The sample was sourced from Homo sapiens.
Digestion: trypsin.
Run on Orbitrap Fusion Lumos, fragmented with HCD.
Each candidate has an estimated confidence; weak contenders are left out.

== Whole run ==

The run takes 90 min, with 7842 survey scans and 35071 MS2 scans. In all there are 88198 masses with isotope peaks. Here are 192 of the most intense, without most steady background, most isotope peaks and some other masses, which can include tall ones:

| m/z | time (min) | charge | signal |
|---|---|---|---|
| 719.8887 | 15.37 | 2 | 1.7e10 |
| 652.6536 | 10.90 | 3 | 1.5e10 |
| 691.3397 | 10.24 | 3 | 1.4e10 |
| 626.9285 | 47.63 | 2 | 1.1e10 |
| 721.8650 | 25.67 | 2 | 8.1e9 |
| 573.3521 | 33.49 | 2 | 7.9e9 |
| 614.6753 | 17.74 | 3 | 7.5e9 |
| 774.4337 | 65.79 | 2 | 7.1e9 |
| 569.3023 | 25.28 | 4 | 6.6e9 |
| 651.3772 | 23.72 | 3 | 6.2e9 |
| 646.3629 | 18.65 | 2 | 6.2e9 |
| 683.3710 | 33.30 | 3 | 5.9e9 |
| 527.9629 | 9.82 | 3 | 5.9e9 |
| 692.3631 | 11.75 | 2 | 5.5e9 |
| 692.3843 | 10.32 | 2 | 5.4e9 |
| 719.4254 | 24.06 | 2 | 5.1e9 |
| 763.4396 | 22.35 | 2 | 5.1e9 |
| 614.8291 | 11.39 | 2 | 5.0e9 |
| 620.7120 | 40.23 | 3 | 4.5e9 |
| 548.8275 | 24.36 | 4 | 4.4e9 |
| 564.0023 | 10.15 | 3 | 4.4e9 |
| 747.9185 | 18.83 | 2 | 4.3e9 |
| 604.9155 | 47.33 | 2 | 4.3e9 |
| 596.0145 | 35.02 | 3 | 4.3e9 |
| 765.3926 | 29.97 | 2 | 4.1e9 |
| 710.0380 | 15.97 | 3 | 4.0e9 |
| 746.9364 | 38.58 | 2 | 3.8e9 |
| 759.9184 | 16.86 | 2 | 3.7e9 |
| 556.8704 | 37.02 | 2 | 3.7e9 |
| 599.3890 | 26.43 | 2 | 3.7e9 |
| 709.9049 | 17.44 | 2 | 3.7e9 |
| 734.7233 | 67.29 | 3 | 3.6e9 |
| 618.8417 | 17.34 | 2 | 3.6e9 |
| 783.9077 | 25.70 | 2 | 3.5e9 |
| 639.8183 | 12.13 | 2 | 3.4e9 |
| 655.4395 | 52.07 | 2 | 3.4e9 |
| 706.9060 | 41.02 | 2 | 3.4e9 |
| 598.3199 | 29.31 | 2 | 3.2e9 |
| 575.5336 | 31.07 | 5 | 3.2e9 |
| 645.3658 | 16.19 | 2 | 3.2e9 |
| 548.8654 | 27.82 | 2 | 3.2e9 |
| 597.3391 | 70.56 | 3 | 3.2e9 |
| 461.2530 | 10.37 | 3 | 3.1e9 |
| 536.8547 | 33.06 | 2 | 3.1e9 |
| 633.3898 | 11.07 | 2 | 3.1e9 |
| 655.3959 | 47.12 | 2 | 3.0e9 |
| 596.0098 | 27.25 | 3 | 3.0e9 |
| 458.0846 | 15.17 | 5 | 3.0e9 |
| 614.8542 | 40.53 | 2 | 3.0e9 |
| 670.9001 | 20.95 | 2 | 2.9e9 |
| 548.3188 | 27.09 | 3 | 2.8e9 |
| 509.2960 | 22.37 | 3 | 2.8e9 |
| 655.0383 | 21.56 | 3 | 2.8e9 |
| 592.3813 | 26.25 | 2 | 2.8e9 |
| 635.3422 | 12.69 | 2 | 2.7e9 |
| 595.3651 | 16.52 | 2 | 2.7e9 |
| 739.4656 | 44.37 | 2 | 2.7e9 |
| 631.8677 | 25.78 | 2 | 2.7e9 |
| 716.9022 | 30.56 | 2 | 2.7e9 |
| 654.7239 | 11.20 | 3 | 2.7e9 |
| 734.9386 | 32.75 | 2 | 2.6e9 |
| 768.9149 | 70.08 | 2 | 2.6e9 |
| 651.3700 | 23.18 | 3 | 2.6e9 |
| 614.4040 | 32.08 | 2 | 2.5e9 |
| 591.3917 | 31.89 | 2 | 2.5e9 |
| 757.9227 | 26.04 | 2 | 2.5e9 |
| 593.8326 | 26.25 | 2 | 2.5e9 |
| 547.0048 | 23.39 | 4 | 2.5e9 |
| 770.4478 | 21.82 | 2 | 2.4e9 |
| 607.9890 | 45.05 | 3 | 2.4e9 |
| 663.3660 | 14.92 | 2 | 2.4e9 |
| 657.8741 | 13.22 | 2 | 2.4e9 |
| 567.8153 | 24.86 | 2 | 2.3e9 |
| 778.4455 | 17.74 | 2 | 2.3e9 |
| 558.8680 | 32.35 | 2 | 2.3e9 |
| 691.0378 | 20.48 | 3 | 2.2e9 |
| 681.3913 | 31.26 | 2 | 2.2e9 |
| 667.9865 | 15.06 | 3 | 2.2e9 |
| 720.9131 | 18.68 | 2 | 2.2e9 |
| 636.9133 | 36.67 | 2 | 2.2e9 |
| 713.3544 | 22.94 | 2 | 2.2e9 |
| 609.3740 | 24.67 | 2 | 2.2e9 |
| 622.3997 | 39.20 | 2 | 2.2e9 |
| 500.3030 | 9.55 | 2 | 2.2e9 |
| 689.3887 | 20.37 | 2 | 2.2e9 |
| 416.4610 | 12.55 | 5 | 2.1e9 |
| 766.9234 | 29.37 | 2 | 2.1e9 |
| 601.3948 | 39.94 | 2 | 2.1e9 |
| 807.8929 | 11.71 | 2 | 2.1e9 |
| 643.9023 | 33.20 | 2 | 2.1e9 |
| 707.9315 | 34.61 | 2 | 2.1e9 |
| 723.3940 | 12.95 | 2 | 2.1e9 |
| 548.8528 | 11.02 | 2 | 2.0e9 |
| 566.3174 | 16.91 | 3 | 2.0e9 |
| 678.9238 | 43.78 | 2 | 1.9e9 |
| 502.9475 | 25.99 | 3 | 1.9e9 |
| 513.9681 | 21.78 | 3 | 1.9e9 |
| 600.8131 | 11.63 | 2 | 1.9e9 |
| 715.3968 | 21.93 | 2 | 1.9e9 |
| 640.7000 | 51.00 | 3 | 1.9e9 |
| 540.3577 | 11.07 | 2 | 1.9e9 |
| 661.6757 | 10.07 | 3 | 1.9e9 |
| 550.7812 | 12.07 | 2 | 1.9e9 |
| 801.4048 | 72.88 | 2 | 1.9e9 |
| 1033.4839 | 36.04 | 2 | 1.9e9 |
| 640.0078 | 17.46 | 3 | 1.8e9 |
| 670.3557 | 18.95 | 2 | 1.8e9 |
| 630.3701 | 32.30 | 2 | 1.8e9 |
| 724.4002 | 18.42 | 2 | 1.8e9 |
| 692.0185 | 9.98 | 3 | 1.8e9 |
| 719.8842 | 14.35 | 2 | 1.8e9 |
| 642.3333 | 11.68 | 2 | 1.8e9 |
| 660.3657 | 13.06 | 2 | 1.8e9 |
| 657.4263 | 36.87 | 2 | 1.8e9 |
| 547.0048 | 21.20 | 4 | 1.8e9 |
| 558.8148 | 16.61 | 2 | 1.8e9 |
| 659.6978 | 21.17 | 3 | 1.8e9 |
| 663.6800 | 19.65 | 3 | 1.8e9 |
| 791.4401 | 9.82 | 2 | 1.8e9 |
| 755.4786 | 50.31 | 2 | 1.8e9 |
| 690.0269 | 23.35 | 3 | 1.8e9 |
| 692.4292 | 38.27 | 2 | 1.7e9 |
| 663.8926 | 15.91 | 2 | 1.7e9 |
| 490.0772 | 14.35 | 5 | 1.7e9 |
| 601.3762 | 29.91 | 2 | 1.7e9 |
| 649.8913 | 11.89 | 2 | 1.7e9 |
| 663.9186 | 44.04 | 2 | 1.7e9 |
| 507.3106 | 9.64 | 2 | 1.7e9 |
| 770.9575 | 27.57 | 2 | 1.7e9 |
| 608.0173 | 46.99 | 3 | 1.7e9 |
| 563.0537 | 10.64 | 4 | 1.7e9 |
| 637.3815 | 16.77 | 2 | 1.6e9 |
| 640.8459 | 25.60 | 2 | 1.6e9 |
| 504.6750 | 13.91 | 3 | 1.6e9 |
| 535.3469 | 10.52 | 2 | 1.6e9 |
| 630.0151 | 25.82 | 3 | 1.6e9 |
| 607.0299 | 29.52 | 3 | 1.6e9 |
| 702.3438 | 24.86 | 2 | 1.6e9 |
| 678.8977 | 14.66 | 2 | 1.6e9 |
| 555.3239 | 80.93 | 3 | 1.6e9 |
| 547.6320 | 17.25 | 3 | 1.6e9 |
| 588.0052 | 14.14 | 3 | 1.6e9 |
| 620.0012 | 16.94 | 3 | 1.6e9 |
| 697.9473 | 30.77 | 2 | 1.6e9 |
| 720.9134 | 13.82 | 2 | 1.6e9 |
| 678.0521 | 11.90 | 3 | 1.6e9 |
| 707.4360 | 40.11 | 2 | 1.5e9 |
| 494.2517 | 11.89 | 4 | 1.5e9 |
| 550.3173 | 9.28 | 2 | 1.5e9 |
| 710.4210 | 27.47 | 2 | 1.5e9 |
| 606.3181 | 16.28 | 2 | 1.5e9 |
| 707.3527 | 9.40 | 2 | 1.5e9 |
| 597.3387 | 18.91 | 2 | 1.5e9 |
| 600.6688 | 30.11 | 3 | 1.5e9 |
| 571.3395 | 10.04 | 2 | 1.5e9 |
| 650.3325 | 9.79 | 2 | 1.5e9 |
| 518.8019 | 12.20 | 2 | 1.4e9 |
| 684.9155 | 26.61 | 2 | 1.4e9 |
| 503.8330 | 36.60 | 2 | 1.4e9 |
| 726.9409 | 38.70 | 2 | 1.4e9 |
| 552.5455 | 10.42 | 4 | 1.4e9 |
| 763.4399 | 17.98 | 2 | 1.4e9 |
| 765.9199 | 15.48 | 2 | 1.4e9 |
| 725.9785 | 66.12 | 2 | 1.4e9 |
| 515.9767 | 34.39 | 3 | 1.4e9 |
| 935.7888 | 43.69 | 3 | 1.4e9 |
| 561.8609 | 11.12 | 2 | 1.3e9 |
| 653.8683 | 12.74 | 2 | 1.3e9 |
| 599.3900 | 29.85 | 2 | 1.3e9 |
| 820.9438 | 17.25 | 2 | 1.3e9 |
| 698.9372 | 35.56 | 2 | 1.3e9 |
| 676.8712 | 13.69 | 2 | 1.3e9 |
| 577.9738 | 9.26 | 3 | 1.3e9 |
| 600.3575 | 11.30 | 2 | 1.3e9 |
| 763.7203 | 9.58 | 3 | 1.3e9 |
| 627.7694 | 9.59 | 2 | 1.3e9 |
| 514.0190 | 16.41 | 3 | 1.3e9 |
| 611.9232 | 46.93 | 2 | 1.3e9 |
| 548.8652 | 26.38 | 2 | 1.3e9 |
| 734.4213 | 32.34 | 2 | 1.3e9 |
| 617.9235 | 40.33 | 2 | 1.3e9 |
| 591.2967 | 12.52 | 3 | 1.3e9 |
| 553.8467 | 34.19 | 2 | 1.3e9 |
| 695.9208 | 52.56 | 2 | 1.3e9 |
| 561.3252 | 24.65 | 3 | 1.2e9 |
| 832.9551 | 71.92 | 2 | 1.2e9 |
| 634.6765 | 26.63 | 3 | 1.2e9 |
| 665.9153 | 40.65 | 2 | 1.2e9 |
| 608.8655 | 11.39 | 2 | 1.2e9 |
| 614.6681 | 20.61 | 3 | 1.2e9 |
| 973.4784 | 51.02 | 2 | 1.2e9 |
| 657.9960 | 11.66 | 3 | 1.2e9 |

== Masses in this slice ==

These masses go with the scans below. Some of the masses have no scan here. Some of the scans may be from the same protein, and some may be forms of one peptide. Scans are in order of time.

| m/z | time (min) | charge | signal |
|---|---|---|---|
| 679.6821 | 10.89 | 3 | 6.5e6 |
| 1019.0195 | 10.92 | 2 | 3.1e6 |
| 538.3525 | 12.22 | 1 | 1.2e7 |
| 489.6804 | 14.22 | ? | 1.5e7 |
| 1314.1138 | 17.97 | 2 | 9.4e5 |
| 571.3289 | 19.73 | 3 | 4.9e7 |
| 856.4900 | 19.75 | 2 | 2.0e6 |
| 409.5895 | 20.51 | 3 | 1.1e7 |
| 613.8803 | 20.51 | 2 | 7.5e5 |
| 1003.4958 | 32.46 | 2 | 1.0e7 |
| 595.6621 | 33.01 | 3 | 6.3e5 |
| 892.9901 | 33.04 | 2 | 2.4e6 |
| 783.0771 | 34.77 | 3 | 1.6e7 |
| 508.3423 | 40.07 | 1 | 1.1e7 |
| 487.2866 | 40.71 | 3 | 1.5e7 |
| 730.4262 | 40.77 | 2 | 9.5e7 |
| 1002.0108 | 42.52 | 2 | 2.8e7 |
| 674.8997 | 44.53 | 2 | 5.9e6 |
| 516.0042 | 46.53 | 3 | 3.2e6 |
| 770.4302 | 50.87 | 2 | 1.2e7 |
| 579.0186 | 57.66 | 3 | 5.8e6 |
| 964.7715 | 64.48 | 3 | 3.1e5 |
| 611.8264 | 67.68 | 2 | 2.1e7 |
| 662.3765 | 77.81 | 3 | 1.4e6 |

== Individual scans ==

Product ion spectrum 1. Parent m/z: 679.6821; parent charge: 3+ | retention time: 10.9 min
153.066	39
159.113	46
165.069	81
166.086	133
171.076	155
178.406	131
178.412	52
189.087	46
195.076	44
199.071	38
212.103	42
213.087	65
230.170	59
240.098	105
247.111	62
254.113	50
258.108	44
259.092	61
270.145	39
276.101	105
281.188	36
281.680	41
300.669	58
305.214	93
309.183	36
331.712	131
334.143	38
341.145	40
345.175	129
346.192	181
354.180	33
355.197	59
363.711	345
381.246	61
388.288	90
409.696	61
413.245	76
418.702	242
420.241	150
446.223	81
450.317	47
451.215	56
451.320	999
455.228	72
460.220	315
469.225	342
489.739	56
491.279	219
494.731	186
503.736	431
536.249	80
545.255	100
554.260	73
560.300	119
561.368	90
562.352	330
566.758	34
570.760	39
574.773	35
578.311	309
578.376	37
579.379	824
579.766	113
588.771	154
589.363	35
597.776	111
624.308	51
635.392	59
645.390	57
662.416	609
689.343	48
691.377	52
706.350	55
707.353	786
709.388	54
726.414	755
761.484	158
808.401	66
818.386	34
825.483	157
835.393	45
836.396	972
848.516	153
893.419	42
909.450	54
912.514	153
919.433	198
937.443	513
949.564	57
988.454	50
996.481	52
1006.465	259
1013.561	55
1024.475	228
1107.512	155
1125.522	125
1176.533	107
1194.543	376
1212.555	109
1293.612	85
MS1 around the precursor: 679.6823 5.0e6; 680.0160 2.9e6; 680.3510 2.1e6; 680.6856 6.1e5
Labelled peaks: 451.320 = y(1), 579.379 = y(2), 726.414 = y(3), 363.711 = y(3)++, 825.483 = y(4), 413.245 = y(4)++, 912.514 = y(5), 1013.561 = y(6), 420.241 = b(1), 491.279 = b(2), 578.311 = b(3), 707.353 = b(4), 836.396 = b(5), 937.443 = b(6), 1024.475 = b(7), 1125.522 = b(8), 1212.555 = b(9), 561.368 = y(2)-H2O, 562.352 = y(2)-NH3, 281.680 = y(2)-NH3++, 662.416 = y(3)-CH4SO, 709.388 = y(3)-NH3, 331.712 = y(3)-CH4SO++, 355.197 = y(3)-NH3++, 761.484 = y(4)-CH4SO, 381.246 = y(4)-CH4SO++, 848.516 = y(5)-CH4SO, 949.564 = y(6)-CH4SO, 560.300 = b(3)-H2O, 689.343 = b(4)-H2O, 818.386 = b(5)-H2O, 919.433 = b(6)-H2O, 1006.465 = b(7)-H2O, 1107.512 = b(8)-H2O, 1194.543 = b(9)-H2O, 1293.612 = b(10)-H2O, 808.401 = a(5), 909.450 = a(6), 996.481 = a(7), 171.076 = internal TS-H2O, 189.087 = internal TS, 247.111 = internal VM[+15.9949], 259.092 = internal EE, 276.101 = internal M[+15.9949]Q, 334.143 = internal SVM[+15.9949], 305.214 = intact tag
Peptide call: [+304.2071]-DASEETSTSVM[+15.9949]QK[+304.2071] (confidence 99%)

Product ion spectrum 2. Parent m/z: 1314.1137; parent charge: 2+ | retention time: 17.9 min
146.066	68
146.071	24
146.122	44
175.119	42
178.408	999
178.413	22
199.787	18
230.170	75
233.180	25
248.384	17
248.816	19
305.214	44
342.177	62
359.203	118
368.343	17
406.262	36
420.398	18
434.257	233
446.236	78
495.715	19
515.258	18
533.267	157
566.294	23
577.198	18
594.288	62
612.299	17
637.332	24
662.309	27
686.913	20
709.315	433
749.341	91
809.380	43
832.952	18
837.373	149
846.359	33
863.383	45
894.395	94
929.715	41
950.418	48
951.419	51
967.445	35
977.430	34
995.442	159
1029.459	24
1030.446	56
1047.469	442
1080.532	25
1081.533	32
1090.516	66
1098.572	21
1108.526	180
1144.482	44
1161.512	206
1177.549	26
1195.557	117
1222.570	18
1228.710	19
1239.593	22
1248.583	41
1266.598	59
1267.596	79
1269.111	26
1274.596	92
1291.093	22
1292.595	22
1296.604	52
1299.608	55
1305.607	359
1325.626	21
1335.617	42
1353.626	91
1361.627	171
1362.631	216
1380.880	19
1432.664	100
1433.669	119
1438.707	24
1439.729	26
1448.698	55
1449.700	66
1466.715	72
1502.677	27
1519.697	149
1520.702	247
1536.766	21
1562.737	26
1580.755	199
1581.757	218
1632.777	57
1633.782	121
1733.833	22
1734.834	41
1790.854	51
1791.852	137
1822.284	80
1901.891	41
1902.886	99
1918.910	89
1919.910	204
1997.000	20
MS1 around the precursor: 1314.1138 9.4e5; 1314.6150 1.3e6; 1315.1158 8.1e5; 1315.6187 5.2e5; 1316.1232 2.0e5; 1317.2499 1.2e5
Labelled peaks: 175.119 = y(1), 359.203 = y(3), 446.236 = y(4), 533.267 = y(5), 662.309 = y(6), 749.341 = y(7), 863.383 = y(8), 950.418 = y(9), 1047.469 = y(10), 1161.512 = y(11), 1274.596 = y(12), 1361.627 = y(13), 1432.664 = y(14), 1519.697 = y(15), 1632.777 = y(16), 1733.833 = y(17), 1790.854 = y(18), 1918.910 = y(19), 434.257 = b(1), 594.288 = b(2), 709.315 = b(3), 837.373 = b(4), 894.395 = b(5), 995.442 = b(6), 1108.526 = b(7), 1195.557 = b(8), 1266.598 = b(9), 1353.626 = b(10), 1466.715 = b(11), 1580.755 = b(12), 342.177 = y(3)-NH3, 515.258 = y(5)-H2O, 846.359 = y(8)-NH3, 1029.459 = y(10)-H2O, 1030.446 = y(10)-NH3, 1144.482 = y(11)-NH3, 1502.677 = y(15)-NH3, 1901.891 = y(19)-NH3, 977.430 = b(6)-H2O, 1090.516 = b(7)-H2O, 1177.549 = b(8)-H2O, 1248.583 = b(9)-H2O, 1335.617 = b(10)-H2O, 1448.698 = b(11)-H2O, 1562.737 = b(12)-H2O, 406.262 = a(1), 566.294 = a(2), 809.380 = a(4), 967.445 = a(6), 1080.532 = a(7), 1325.626 = a(10), 1438.707 = a(11), 1305.607 = precursor-NH3++, 305.214 = intact tag, 951.419 = y(9) iso1, 1081.533 = a(7) iso1, 1267.596 = b(9) iso1, 1362.631 = y(13) iso1, 1433.669 = y(14) iso1, 1449.700 = b(11)-H2O iso1, 1520.702 = y(15) iso1, 1581.757 = b(12) iso1, 1734.834 = y(17) iso1, 1919.910 = y(19) iso1
Peptide call: [+304.2071]-EC[+57.0215]DQGTLSASLNPSNSESSPSR (confidence 99%)

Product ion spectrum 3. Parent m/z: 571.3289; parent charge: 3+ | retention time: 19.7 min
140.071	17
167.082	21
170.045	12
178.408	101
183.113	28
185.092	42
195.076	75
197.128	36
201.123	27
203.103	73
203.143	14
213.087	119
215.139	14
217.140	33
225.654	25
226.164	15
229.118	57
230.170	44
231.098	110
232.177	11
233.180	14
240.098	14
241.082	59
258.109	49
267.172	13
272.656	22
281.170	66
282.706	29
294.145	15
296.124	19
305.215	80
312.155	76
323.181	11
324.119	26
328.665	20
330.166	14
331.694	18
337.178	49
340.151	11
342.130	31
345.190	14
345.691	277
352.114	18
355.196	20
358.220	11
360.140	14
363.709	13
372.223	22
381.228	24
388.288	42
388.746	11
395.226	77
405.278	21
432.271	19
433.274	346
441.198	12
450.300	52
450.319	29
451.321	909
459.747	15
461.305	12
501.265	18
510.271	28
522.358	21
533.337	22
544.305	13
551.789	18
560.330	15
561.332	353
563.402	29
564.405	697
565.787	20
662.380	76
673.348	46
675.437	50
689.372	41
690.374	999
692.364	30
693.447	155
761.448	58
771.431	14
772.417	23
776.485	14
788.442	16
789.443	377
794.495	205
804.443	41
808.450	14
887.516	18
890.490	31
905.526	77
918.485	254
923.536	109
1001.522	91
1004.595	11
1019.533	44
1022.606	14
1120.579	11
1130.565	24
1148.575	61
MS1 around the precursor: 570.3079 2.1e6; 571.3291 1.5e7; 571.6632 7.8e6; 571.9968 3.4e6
Labelled peaks: 451.321 = y(1), 226.164 = y(1)++, 564.405 = y(2), 282.706 = y(2)++, 693.447 = y(3), 794.495 = y(4), 923.536 = y(5), 1022.606 = y(6), 433.274 = b(1), 561.332 = b(2), 690.374 = b(3), 789.443 = b(4), 918.485 = b(5), 1019.533 = b(6), 1148.575 = b(7), 675.437 = y(3)-H2O, 776.485 = y(4)-H2O, 388.746 = y(4)-H2O++, 905.526 = y(5)-H2O, 1004.595 = y(6)-H2O, 544.305 = b(2)-NH3, 673.348 = b(3)-NH3, 771.431 = b(4)-H2O, 772.417 = b(4)-NH3, 1001.522 = b(6)-H2O, 1130.565 = b(7)-H2O, 405.278 = a(1), 533.337 = a(2), 662.380 = a(3), 761.448 = a(4), 890.490 = a(5), 1120.579 = a(7), 201.123 = internal EV-CO, 203.103 = internal ET-CO, 213.087 = internal ET-H2O, 229.118 = internal EV, 231.098 = internal ET, 240.098 = internal QE-H2O, 258.109 = internal QE, 312.155 = internal VET-H2O, 330.166 = internal VET, 342.130 = internal ETE-H2O, 360.140 = internal ETE, 305.215 = intact tag
Peptide call: [+304.2071]-QQEVETELK[+304.2071] (confidence 99%)

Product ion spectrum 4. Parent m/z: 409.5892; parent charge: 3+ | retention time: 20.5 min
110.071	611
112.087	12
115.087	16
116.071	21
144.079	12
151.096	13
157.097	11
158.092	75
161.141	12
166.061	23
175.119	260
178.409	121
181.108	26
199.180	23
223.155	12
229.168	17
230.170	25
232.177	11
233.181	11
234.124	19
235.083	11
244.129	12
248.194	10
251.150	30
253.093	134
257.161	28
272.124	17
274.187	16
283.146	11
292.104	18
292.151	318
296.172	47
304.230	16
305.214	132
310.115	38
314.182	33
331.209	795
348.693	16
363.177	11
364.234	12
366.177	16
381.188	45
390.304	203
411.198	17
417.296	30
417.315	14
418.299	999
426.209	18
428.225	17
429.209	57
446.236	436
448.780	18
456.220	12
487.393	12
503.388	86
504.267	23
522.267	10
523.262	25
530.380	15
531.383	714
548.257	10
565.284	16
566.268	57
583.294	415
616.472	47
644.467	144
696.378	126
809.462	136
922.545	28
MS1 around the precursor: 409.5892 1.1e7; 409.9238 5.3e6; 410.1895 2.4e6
Labelled peaks: 175.119 = y(1), 274.187 = y(2), 331.209 = y(3), 446.236 = y(4), 583.294 = y(5), 292.151 = y(5)++, 696.378 = y(6), 348.693 = y(6)++, 809.462 = y(7), 418.299 = b(1), 531.383 = b(2), 644.467 = b(3), 448.780 = b(5)++, 158.092 = y(1)-NH3, 257.161 = y(2)-NH3, 314.182 = y(3)-NH3, 428.225 = y(4)-H2O, 429.209 = y(4)-NH3, 565.284 = y(5)-H2O, 566.268 = y(5)-NH3, 283.146 = y(5)-H2O++, 390.304 = a(1), 503.388 = a(2), 616.472 = a(3), 157.097 = internal GV, 223.155 = internal IH-CO, 251.150 = internal IH, 253.093 = internal HD, 272.124 = internal DGV, 310.115 = internal HDG, 364.234 = internal LIH, 366.177 = internal IHD, 110.071 = imm H, 112.087 = imm R-NH3, 305.214 = intact tag
Peptide call: [+304.2071]-LLIHDGVR (confidence 99%)

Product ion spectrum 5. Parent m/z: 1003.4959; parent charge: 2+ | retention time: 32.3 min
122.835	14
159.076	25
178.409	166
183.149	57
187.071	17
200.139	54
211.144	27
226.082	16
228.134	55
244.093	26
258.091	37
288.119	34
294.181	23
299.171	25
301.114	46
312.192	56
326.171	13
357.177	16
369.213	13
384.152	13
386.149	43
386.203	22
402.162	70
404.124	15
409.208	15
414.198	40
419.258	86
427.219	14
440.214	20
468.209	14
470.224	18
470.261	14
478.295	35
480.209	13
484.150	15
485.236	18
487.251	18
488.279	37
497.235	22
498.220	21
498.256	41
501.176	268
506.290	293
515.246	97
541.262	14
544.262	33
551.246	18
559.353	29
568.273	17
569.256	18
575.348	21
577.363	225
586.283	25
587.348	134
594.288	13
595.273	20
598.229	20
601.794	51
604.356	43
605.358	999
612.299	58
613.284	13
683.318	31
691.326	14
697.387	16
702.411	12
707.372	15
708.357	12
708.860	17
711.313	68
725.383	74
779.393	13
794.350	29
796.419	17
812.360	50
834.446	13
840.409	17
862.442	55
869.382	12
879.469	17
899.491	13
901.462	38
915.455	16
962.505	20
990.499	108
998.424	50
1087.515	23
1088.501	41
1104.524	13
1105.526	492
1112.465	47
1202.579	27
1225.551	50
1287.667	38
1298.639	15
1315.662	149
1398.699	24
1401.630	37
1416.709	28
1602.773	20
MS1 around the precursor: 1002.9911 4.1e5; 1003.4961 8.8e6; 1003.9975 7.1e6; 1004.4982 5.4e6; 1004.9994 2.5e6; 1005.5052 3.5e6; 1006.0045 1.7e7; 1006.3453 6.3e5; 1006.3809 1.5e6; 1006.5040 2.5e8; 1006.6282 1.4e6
Labelled peaks: 691.326 = y(7), 901.462 = y(9), 1401.630 = y(13), 419.258 = b(1), 506.290 = b(2), 605.358 = b(3), 702.411 = b(4), 862.442 = b(5), 990.499 = b(6), 1105.526 = b(7), 1202.579 = b(8), 1315.662 = b(9), 1416.709 = b(10), 1602.773 = b(12), 159.076 = y(2)-H2O, 386.203 = y(4)-H2O, 515.246 = y(5)-H2O, 488.279 = b(2)-H2O, 587.348 = b(3)-H2O, 1087.515 = b(7)-H2O, 1088.501 = b(7)-NH3, 1298.639 = b(9)-NH3, 1398.699 = b(10)-H2O, 478.295 = a(2), 577.363 = a(3), 834.446 = a(5), 962.505 = a(6), 1287.667 = a(9), 183.149 = internal PI-CO, 187.071 = internal GE, 200.139 = internal NL-CO, 211.144 = internal PI, 228.134 = internal NL, 244.093 = internal QD, 258.091 = internal PC[+57.0215], 288.119 = internal TGE, 294.181 = internal PIT-H2O, 299.171 = internal NLA, 301.114 = internal GEN, 312.192 = internal PIT, 326.171 = internal DPI, 357.177 = internal ENL, 369.213 = internal PITG, 386.149 = internal PC[+57.0215]Q, 402.162 = internal TGEN, 404.124 = internal C[+57.0215]QD, 414.198 = internal GENL, 427.219 = internal DPIT, 498.256 = internal PITGE, 501.176 = internal PC[+57.0215]QD, 598.229 = internal PC[+57.0215]QDP, 612.299 = internal PITGEN, 711.313 = internal PC[+57.0215]QDPI
Peptide call: [+304.2071]-NSVPC[+57.0215]QDPITGENLAS (confidence 99%)

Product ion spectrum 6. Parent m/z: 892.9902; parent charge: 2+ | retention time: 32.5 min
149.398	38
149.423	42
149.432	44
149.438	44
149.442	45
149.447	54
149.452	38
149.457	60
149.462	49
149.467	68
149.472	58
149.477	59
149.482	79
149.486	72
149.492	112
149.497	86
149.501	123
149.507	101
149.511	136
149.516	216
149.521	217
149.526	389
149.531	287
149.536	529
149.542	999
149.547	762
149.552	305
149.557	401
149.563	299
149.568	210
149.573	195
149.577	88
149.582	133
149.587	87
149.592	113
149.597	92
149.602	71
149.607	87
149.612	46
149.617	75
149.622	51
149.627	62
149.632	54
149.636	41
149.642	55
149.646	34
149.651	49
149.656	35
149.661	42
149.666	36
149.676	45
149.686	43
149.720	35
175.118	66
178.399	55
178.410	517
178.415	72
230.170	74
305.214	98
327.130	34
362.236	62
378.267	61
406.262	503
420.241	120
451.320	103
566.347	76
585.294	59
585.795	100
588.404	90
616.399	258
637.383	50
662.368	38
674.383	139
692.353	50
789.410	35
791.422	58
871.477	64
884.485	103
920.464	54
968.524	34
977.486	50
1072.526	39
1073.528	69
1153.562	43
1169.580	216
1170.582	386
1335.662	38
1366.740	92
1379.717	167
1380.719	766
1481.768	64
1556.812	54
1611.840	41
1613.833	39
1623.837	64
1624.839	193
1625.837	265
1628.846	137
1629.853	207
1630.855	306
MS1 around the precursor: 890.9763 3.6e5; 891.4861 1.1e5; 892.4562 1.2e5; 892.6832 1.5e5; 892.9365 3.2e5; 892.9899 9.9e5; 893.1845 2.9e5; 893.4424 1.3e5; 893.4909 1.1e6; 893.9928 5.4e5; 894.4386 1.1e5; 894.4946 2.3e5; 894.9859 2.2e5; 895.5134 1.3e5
Labelled peaks: 175.118 = y(1), 674.383 = y(6), 789.410 = y(7), 1072.526 = y(10), 1169.580 = y(11), 585.294 = y(11)++, 1379.717 = y(13), 406.262 = b(1), 616.399 = b(3), 378.267 = a(1), 588.404 = a(3), 305.214 = intact tag
Peptide call: [+304.2071]-TPLPPGEDVIASER (confidence 90%)

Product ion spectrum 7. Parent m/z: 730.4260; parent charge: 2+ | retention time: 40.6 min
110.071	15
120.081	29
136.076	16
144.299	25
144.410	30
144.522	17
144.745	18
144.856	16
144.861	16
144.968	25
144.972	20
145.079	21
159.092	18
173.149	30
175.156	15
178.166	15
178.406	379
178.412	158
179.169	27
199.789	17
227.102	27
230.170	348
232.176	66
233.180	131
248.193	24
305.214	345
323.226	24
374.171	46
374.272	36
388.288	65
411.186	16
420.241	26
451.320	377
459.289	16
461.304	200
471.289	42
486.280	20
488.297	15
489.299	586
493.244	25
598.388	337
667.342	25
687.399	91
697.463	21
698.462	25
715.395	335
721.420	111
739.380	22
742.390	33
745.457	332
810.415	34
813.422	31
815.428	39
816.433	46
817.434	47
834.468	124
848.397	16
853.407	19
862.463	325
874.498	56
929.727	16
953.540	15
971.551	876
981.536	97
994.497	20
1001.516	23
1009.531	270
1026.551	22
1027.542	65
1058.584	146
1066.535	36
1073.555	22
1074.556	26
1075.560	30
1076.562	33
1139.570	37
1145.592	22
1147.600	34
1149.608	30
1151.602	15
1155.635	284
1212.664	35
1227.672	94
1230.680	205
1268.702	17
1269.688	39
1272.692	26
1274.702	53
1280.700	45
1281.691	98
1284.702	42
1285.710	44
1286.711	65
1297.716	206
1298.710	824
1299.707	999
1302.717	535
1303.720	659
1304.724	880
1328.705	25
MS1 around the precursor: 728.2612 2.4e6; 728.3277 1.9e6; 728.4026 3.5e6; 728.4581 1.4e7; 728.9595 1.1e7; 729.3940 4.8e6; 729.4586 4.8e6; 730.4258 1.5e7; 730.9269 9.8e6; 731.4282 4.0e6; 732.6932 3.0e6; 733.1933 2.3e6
Labelled peaks: 451.320 = y(1), 598.388 = y(2), 745.457 = y(3), 874.498 = y(4), 971.551 = y(5), 486.280 = y(5)++, 1058.584 = y(6), 489.299 = b(2), 715.395 = b(4), 862.463 = b(5), 1009.531 = b(6), 953.540 = y(5)-H2O, 471.289 = b(2)-H2O, 374.272 = a(1), 461.304 = a(2), 687.399 = a(4), 834.468 = a(5), 981.536 = a(6), 721.420 = precursor-H2O++, 374.171 = internal PEF, 120.081 = imm F, 305.214 = intact tag
Peptide call: [+304.2071]-PSPEFFK[+304.2071] (confidence 99%)

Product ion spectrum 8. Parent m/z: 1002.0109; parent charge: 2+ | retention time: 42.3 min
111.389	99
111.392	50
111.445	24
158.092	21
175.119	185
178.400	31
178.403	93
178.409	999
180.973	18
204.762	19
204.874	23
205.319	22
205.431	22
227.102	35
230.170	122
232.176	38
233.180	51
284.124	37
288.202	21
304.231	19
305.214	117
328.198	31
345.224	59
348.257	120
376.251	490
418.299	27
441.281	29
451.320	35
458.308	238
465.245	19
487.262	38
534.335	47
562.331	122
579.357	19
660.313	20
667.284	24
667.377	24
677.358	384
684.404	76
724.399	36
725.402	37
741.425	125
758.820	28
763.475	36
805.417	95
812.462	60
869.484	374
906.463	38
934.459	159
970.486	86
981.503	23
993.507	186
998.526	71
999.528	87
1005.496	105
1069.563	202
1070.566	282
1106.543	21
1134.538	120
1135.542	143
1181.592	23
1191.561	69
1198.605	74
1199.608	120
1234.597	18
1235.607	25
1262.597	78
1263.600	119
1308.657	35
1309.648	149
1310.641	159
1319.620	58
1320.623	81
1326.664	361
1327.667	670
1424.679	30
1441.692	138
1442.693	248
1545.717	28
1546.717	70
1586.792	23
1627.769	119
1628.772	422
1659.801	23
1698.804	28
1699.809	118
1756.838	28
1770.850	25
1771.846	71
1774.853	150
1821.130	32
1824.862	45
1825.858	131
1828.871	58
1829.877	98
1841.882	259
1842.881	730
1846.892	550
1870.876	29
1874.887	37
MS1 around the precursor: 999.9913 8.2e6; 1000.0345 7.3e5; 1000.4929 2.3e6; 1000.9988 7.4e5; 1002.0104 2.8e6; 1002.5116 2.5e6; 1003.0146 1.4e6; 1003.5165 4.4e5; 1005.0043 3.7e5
Labelled peaks: 175.119 = y(1), 288.202 = y(2), 345.224 = y(3), 458.308 = y(4), 684.404 = y(6), 741.425 = y(7), 812.462 = y(8), 869.484 = y(9), 998.526 = y(10), 1069.563 = y(11), 1198.605 = y(12), 1326.664 = y(13), 1441.692 = y(14), 1627.769 = y(15), 376.251 = b(1), 562.331 = b(2), 677.358 = b(3), 805.417 = b(4), 934.459 = b(5), 1005.496 = b(6), 1134.538 = b(7), 1191.561 = b(8), 1262.597 = b(9), 1319.620 = b(10), 1545.717 = b(12), 158.092 = y(1)-NH3, 328.198 = y(3)-NH3, 441.281 = y(4)-NH3, 667.377 = y(6)-NH3, 724.399 = y(7)-NH3, 981.503 = y(10)-NH3, 1308.657 = y(13)-H2O, 1309.648 = y(13)-NH3, 1698.804 = b(14)-NH3, 348.257 = a(1), 534.335 = a(2), 906.463 = a(5), 1106.543 = a(7), 1234.597 = a(9), 284.124 = internal GPE, 305.214 = intact tag, 999.528 = y(10) iso1, 1135.542 = b(7) iso1, 1235.607 = a(9) iso1, 1263.600 = b(9) iso1, 1310.641 = y(13)-NH3 iso1, 1320.623 = b(10) iso1
Peptide call: [+304.2071]-AWDQEAEGAGPELGLR (confidence 99%)

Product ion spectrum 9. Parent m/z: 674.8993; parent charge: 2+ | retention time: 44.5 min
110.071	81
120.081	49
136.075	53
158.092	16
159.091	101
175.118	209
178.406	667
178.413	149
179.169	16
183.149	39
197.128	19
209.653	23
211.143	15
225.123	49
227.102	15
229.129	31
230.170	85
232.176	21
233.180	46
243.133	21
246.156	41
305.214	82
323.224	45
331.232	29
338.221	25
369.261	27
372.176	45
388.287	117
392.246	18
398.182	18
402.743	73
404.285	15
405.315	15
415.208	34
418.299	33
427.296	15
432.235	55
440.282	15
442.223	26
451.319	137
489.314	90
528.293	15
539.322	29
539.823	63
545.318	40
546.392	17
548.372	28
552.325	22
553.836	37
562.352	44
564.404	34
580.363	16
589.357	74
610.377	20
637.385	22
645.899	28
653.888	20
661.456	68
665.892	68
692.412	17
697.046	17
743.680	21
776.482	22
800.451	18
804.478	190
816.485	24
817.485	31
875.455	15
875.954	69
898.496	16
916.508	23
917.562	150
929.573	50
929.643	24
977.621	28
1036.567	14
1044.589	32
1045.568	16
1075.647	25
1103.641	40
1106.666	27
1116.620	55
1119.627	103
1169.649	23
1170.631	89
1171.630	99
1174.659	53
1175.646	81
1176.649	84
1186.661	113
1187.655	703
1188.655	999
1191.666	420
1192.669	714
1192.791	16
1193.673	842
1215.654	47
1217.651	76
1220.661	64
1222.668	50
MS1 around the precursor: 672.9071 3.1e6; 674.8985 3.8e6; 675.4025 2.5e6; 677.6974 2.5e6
Labelled peaks: 175.118 = y(1), 246.156 = y(2), 432.235 = y(3), 545.318 = y(4), 977.621 = y(5), 489.314 = y(5)++, 1106.666 = y(6), 553.836 = y(6)++, 610.377 = y(7)++, 243.133 = b(2), 372.176 = b(3), 804.478 = b(4), 402.743 = b(4)++, 917.562 = b(5), 1103.641 = b(6), 552.325 = b(6)++, 158.092 = y(1)-NH3, 229.129 = y(2)-NH3, 415.208 = y(3)-NH3, 528.293 = y(4)-NH3, 225.123 = b(2)-H2O, 776.482 = a(4), 1075.647 = a(6), 665.892 = precursor-H2O++, 159.091 = imm W, 305.214 = intact tag
Peptide call: [+42.0106]-SIEK[+304.2071]IWAR (confidence 99%)

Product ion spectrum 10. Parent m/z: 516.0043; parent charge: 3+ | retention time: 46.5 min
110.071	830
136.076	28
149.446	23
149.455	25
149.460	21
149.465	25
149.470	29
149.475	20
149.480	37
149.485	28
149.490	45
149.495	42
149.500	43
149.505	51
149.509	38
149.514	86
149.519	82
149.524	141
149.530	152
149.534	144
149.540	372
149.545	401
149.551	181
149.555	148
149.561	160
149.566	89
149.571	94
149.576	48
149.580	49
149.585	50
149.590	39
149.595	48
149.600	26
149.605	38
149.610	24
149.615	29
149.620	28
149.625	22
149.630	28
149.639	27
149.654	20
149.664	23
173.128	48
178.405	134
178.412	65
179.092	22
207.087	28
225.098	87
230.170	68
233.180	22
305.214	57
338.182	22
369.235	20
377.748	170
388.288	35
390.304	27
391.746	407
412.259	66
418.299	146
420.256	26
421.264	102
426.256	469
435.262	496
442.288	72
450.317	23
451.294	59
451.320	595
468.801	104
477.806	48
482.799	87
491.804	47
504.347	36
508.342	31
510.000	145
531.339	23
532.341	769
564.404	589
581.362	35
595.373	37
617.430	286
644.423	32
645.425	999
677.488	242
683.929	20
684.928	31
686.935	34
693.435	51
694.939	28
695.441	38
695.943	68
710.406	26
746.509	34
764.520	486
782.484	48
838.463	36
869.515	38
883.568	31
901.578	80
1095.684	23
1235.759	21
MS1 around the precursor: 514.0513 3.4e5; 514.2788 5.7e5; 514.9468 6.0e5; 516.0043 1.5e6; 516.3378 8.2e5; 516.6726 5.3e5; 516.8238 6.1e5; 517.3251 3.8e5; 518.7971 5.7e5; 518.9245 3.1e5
Labelled peaks: 451.320 = y(1), 564.404 = y(2), 677.488 = y(3), 764.520 = y(4), 901.578 = y(5), 451.294 = y(5)++, 418.299 = b(1), 532.341 = b(2), 645.425 = b(3), 782.484 = b(4), 391.746 = b(4)++, 869.515 = b(5), 435.262 = b(5)++, 491.804 = b(6)++, 1095.684 = b(7), 746.509 = y(4)-H2O, 883.568 = y(5)-H2O, 442.288 = y(5)-H2O++, 426.256 = b(5)-H2O++, 482.799 = b(6)-H2O++, 390.304 = a(1), 504.347 = a(2), 617.430 = a(3), 510.000 = precursor-H2O+++, 207.087 = internal HS-H2O, 225.098 = internal HS, 338.182 = internal IHS, 110.071 = imm H, 305.214 = intact tag
Peptide call: [+304.2071]-LNIHSIIK[+304.2071] (confidence 99%)

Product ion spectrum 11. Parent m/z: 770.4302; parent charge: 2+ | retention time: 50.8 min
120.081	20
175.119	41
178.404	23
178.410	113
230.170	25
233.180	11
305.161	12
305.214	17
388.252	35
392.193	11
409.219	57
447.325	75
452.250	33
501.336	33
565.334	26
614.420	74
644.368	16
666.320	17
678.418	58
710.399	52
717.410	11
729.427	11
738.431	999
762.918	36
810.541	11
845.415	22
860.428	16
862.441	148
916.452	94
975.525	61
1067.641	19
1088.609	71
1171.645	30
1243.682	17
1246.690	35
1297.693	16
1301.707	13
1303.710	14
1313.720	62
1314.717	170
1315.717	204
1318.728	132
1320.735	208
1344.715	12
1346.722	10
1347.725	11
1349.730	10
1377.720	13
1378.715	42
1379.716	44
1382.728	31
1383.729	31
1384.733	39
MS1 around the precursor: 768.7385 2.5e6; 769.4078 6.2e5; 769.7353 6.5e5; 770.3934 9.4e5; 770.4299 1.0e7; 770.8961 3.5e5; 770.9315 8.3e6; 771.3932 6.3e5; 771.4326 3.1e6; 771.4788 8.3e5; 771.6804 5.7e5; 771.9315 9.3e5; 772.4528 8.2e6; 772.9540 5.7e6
Labelled peaks: 175.119 = y(1), 409.219 = y(3), 666.320 = y(6), 862.441 = y(8), 975.525 = y(9), 1088.609 = y(10), 452.250 = b(1), 565.334 = b(2), 678.418 = b(3), 305.161 = y(2)-NH3, 392.193 = y(3)-NH3, 845.415 = y(8)-NH3, 501.336 = b(2)-CH4SO, 614.420 = b(3)-CH4SO, 810.541 = b(5)-CH4SO, 1067.641 = b(8)-CH4SO, 1347.725 = b(10)-H2O, 738.431 = precursor-CH4SO++, 120.081 = imm F, 305.214 = intact tag
Peptide call: [+304.2071]-M[+15.9949]ILPVGAESFR (confidence 99%)

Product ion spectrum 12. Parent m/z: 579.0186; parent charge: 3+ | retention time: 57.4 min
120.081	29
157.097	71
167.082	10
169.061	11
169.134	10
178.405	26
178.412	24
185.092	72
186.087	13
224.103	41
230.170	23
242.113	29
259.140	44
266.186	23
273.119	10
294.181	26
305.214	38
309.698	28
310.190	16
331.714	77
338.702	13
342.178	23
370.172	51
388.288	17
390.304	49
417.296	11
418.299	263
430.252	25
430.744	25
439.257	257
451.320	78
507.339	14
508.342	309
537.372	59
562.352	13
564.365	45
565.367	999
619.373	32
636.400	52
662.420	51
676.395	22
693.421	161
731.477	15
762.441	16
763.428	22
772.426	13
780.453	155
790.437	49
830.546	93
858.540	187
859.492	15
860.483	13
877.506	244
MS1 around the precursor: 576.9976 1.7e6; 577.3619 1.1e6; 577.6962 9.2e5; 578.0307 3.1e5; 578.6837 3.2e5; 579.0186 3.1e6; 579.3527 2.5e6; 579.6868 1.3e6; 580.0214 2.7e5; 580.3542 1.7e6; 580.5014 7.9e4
Labelled peaks: 451.320 = y(1), 508.342 = y(2), 636.400 = y(3), 693.421 = y(4), 780.453 = y(5), 877.506 = y(6), 439.257 = y(6)++, 418.299 = b(1), 565.367 = b(2), 662.420 = b(3), 858.540 = b(5), 619.373 = y(3)-NH3, 310.190 = y(3)-NH3++, 676.395 = y(4)-NH3, 338.702 = y(4)-NH3++, 762.441 = y(5)-H2O, 763.428 = y(5)-NH3, 859.492 = y(6)-H2O, 860.483 = y(6)-NH3, 430.252 = y(6)-H2O++, 430.744 = y(6)-NH3++, 390.304 = a(1), 537.372 = a(2), 830.546 = a(5), 157.097 = internal PS-CO, 167.082 = internal PS-H2O, 185.092 = internal PS, 186.087 = internal GQ, 224.103 = internal PSG-H2O, 242.113 = internal PSG, 273.119 = internal SGQ, 294.181 = internal PPV, 370.172 = internal PSGQ, 120.081 = imm F, 305.214 = intact tag
Peptide call: [+304.2071]-LFPPVPSGQGK[+304.2071] (confidence 99%)

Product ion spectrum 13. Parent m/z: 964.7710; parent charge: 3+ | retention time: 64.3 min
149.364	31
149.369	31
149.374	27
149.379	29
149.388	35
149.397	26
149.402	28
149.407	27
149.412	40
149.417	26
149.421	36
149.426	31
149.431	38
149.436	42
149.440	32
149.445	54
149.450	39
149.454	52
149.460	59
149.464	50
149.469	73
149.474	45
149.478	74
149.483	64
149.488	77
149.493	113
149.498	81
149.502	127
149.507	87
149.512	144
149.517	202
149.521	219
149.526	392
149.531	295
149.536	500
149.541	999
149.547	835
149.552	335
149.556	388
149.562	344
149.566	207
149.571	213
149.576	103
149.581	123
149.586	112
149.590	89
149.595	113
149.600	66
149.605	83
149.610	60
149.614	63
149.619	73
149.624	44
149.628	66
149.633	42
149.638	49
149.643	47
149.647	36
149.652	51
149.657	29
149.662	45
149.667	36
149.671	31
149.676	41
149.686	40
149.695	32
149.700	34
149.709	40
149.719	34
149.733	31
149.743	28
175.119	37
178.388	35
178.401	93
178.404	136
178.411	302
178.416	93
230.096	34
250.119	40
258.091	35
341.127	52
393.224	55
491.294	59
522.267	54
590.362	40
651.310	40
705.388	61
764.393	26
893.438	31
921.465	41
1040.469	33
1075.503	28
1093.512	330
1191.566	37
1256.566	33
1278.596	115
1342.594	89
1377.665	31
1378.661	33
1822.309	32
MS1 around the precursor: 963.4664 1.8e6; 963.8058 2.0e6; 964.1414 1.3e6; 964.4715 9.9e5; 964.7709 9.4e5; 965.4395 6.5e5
Labelled peaks: 175.119 = y(1), 393.224 = y(3), 522.267 = y(4), 651.310 = y(5), 764.393 = y(6), 893.438 = y(7), 1040.469 = y(8), 1342.594 = y(11), 491.294 = b(1), 590.362 = b(2), 705.388 = b(3), 921.465 = b(5), 1093.512 = b(7), 1191.566 = y(10)-CH4SO, 1278.596 = y(11)-CH4SO, 1377.665 = y(12)-CH4SO, 1075.503 = b(7)-H2O, 1378.661 = y(12)-CH4SO iso1
Peptide call: [+304.2071]-WVDSEGDPC[+57.0215]TVSSQM[+15.9949]ELEEAFR (confidence 90%)

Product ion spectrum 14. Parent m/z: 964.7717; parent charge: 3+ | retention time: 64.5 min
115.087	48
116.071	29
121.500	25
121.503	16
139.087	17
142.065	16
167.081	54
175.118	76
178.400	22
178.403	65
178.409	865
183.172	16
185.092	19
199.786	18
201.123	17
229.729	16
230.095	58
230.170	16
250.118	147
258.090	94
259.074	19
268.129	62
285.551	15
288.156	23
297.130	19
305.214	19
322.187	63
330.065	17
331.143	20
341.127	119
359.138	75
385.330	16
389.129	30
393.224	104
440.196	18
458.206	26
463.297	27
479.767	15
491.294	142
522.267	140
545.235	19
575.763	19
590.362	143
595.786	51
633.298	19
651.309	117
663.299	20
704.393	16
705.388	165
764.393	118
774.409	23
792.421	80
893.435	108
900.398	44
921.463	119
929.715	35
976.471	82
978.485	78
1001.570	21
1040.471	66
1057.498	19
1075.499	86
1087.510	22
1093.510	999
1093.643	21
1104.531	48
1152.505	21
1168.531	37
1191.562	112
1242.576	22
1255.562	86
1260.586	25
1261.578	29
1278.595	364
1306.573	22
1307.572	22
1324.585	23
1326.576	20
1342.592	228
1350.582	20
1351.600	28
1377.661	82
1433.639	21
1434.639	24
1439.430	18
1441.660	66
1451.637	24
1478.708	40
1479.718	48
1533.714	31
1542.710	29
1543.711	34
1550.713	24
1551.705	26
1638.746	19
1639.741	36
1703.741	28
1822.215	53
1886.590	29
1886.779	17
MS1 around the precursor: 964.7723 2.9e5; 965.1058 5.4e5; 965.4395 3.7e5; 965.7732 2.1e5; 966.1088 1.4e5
Same precursor as scan 13 and at about the same time. Shared peaks include scan 13's y(1), y(3), y(4), y(5), y(6), y(7), y(8) and y(11).
Labelled peaks: 175.118 = y(1), 322.187 = y(2), 393.224 = y(3), 522.267 = y(4), 651.309 = y(5), 764.393 = y(6), 893.435 = y(7), 1040.471 = y(8), 1168.531 = y(9), 1255.562 = y(10), 1342.592 = y(11), 1441.660 = y(12), 1542.710 = y(13), 900.398 = y(15)++, 491.294 = b(1), 590.362 = b(2), 705.388 = b(3), 792.421 = b(4), 921.463 = b(5), 978.485 = b(6), 1093.510 = b(7), 1350.582 = b(9), 1451.637 = b(10), 1550.713 = b(11), 633.298 = y(5)-H2O, 976.471 = y(8)-CH4SO, 1104.531 = y(9)-CH4SO, 575.763 = y(9)-H2O++, 1191.562 = y(10)-CH4SO, 1278.595 = y(11)-CH4SO, 1324.585 = y(11)-H2O, 1377.661 = y(12)-CH4SO, 1478.708 = y(13)-CH4SO, 1638.746 = y(14)-CH4SO, 774.409 = b(4)-H2O, 1075.499 = b(7)-H2O, 1433.639 = b(10)-H2O, 463.297 = a(1), 201.123 = internal TV, 230.095 = internal PC[+57.0215]-CO, 258.090 = internal PC[+57.0215], 288.156 = internal TVS, 341.127 = internal PC[+57.0215]T-H2O, 359.138 = internal PC[+57.0215]T, 389.129 = internal DSEG, 458.206 = internal PC[+57.0215]TV, 545.235 = internal PC[+57.0215]TVS, 305.214 = intact tag, 1434.639 = b(10)-H2O iso1, 1479.718 = y(13)-CH4SO iso1, 1543.711 = y(13) iso1, 1551.705 = b(11) iso1, 1639.741 = y(14)-CH4SO iso1
Peptide call: [+304.2071]-WVDSEGDPC[+57.0215]TVSSQM[+15.9949]ELEEAFR (confidence 99%)

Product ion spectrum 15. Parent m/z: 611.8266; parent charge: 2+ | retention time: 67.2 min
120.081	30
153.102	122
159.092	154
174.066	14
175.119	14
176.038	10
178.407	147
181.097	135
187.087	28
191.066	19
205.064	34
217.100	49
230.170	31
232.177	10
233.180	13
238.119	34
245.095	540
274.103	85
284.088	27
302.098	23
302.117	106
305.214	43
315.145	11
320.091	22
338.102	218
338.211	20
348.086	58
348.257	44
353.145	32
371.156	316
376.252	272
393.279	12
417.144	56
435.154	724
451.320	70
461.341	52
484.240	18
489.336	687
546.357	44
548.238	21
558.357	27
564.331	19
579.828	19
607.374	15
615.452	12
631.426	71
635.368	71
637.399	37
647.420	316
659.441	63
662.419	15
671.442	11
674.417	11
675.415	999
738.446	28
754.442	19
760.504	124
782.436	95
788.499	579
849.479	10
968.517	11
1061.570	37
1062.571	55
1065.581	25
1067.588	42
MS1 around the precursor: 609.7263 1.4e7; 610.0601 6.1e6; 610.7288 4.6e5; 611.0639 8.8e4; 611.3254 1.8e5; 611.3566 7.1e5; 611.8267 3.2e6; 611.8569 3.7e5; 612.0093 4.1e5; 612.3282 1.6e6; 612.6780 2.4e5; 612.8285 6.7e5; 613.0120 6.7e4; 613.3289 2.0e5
Labelled peaks: 191.066 = y(2), 338.102 = y(3), 435.154 = y(4), 548.238 = y(5), 376.252 = b(1), 489.336 = b(2), 675.415 = b(3), 788.499 = b(4), 274.103 = y(3)-CH4SO, 320.091 = y(3)-H2O, 371.156 = y(4)-CH4SO, 417.144 = y(4)-H2O, 484.240 = y(5)-CH4SO, 348.257 = a(1), 461.341 = a(2), 647.420 = a(3), 760.504 = a(4), 579.828 = precursor-CH4SO++, 205.064 = internal M[+15.9949]G, 217.100 = internal PM[+15.9949]-CO, 245.095 = internal PM[+15.9949], 302.117 = internal PM[+15.9949]G, 159.092 = imm W, 305.214 = intact tag
Peptide call: [+304.2071]-ALWLPM[+15.9949]GD (confidence 99%)

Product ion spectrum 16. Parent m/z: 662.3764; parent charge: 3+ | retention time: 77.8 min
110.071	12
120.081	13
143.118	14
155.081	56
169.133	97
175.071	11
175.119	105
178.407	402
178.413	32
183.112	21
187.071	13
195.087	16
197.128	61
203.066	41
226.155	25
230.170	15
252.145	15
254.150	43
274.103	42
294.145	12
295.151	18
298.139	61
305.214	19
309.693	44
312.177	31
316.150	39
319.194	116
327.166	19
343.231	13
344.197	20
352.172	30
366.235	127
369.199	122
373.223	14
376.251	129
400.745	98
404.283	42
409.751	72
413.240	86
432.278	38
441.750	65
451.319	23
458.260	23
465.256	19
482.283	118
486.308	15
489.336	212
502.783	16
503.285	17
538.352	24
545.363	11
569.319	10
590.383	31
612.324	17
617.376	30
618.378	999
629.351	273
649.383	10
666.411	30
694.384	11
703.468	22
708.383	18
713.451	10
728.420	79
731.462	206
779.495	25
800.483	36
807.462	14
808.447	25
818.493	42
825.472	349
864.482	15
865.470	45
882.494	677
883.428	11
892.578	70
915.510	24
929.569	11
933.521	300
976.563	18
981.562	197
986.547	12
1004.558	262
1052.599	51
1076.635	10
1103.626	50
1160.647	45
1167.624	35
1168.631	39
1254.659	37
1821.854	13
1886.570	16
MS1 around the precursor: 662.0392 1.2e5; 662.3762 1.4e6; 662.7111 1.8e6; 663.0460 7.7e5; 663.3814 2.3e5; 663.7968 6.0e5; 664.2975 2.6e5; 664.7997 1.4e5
Labelled peaks: 175.119 = y(1), 312.177 = y(2), 369.199 = y(3), 482.283 = y(4), 629.351 = y(5), 728.420 = y(6), 825.472 = y(7), 413.240 = y(7)++, 882.494 = y(8), 441.750 = y(8)++, 981.562 = y(9), 1052.599 = y(10), 1167.624 = y(11), 1254.659 = y(12), 376.251 = b(1), 489.336 = b(2), 618.378 = b(3), 731.462 = b(4), 818.493 = b(5), 933.521 = b(6), 1004.558 = b(7), 1103.626 = b(8), 1160.647 = b(9), 295.151 = y(2)-NH3, 352.172 = y(3)-NH3, 465.256 = y(4)-NH3, 612.324 = y(5)-NH3, 808.447 = y(7)-NH3, 865.470 = y(8)-NH3, 713.451 = b(4)-H2O, 800.483 = b(5)-H2O, 915.510 = b(6)-H2O, 986.547 = b(7)-H2O, 590.383 = a(3), 703.468 = a(4), 976.563 = a(7), 155.081 = internal GP, 169.133 = internal PV-CO, 175.071 = internal SD-CO, 187.071 = internal DA, 195.087 = internal GH, 197.128 = internal PV, 203.066 = internal SD, 254.150 = internal VGP, 274.103 = internal SDA, 298.139 = internal ISD-H2O, 316.150 = internal ISD, 344.197 = internal PVF, 110.071 = imm H, 120.081 = imm F, 305.214 = intact tag, 1168.631 = y(11) iso1
Peptide call: [+304.2071]-ALEISDAVGPVFLGHR (confidence 99%)

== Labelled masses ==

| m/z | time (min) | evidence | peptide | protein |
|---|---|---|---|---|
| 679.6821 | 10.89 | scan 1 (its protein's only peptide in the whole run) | [+304.2071]-DASEETSTSVM[+15.9949]QK[+304.2071] | SMG9 (rests on one peptide) |
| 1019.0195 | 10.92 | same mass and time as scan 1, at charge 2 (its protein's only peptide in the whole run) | [+304.2071]-DASEETSTSVM[+15.9949]QK[+304.2071] | SMG9 (rests on one peptide) |
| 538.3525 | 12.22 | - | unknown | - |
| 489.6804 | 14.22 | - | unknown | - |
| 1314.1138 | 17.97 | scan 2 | [+304.2071]-EC[+57.0215]DQGTLSASLNPSNSESSPSR | DNMBP |
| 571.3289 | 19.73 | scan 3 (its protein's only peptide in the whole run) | [+304.2071]-QQEVETELK[+304.2071] | SNRNP70 (rests on one peptide) |
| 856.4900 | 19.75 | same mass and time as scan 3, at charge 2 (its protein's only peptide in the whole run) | [+304.2071]-QQEVETELK[+304.2071] | SNRNP70 (rests on one peptide) |
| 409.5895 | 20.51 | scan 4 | [+304.2071]-LLIHDGVR | LHPP |
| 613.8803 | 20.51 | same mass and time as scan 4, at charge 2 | [+304.2071]-LLIHDGVR | LHPP |
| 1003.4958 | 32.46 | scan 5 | [+304.2071]-NSVPC[+57.0215]QDPITGENLAS | ALDH16A1 |
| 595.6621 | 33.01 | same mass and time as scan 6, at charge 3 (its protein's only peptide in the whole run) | [+304.2071]-TPLPPGEDVIASER | TRAPPC11 (rests on one peptide) |
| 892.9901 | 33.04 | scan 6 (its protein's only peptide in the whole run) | [+304.2071]-TPLPPGEDVIASER | TRAPPC11 (rests on one peptide) |
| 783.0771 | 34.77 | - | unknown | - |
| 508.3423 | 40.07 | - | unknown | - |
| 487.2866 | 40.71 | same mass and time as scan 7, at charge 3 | [+304.2071]-PSPEFFK[+304.2071] | LHPP |
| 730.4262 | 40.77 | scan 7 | [+304.2071]-PSPEFFK[+304.2071] | LHPP |
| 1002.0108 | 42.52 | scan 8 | [+304.2071]-AWDQEAEGAGPELGLR | ALDH16A1 |
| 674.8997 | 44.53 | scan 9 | [+42.0106]-SIEK[+304.2071]IWAR | ENO2 |
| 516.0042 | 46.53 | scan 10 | [+304.2071]-LNIHSIIK[+304.2071] | DNMBP |
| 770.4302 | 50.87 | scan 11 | [+304.2071]-M[+15.9949]ILPVGAESFR | ENO2 |
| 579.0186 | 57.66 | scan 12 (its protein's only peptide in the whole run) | [+304.2071]-LFPPVPSGQGK[+304.2071] | ERICH1 (rests on one peptide) |
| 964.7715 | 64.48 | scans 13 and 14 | [+304.2071]-WVDSEGDPC[+57.0215]TVSSQM[+15.9949]ELEEAFR | PRKCZ |
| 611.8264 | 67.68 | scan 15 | [+304.2071]-ALWLPM[+15.9949]GD | ALDH16A1 |
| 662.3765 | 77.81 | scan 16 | [+304.2071]-ALEISDAVGPVFLGHR | DNMBP |

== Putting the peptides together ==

- Scans 2, 10 and 16: 3 peptides of Dynamin-binding protein (DNMBP, Q6XZF7). These scans cover residues 844-859, 992-999 and 1412-1433 of its 1577 residues.
- Scans 4 and 7: 2 peptides of Phospholysine phosphohistidine inorganic pyrophosphate phosphatase (LHPP, Q9H008). These scans cover residues 100-107 and 190-196 of its 270 residues.
- Scans 5, 8 and 15: 3 peptides of Aldehyde dehydrogenase family 16 member A1 (ALDH16A1, Q8IZ83). These scans cover residues 55-70, 774-789 and 795-802 of its 802 residues.
- Scans 9 and 11: 2 peptides of Gamma-enolase (ENO2, P09104). These scans cover residues 2-9 and 169-179 of its 434 residues.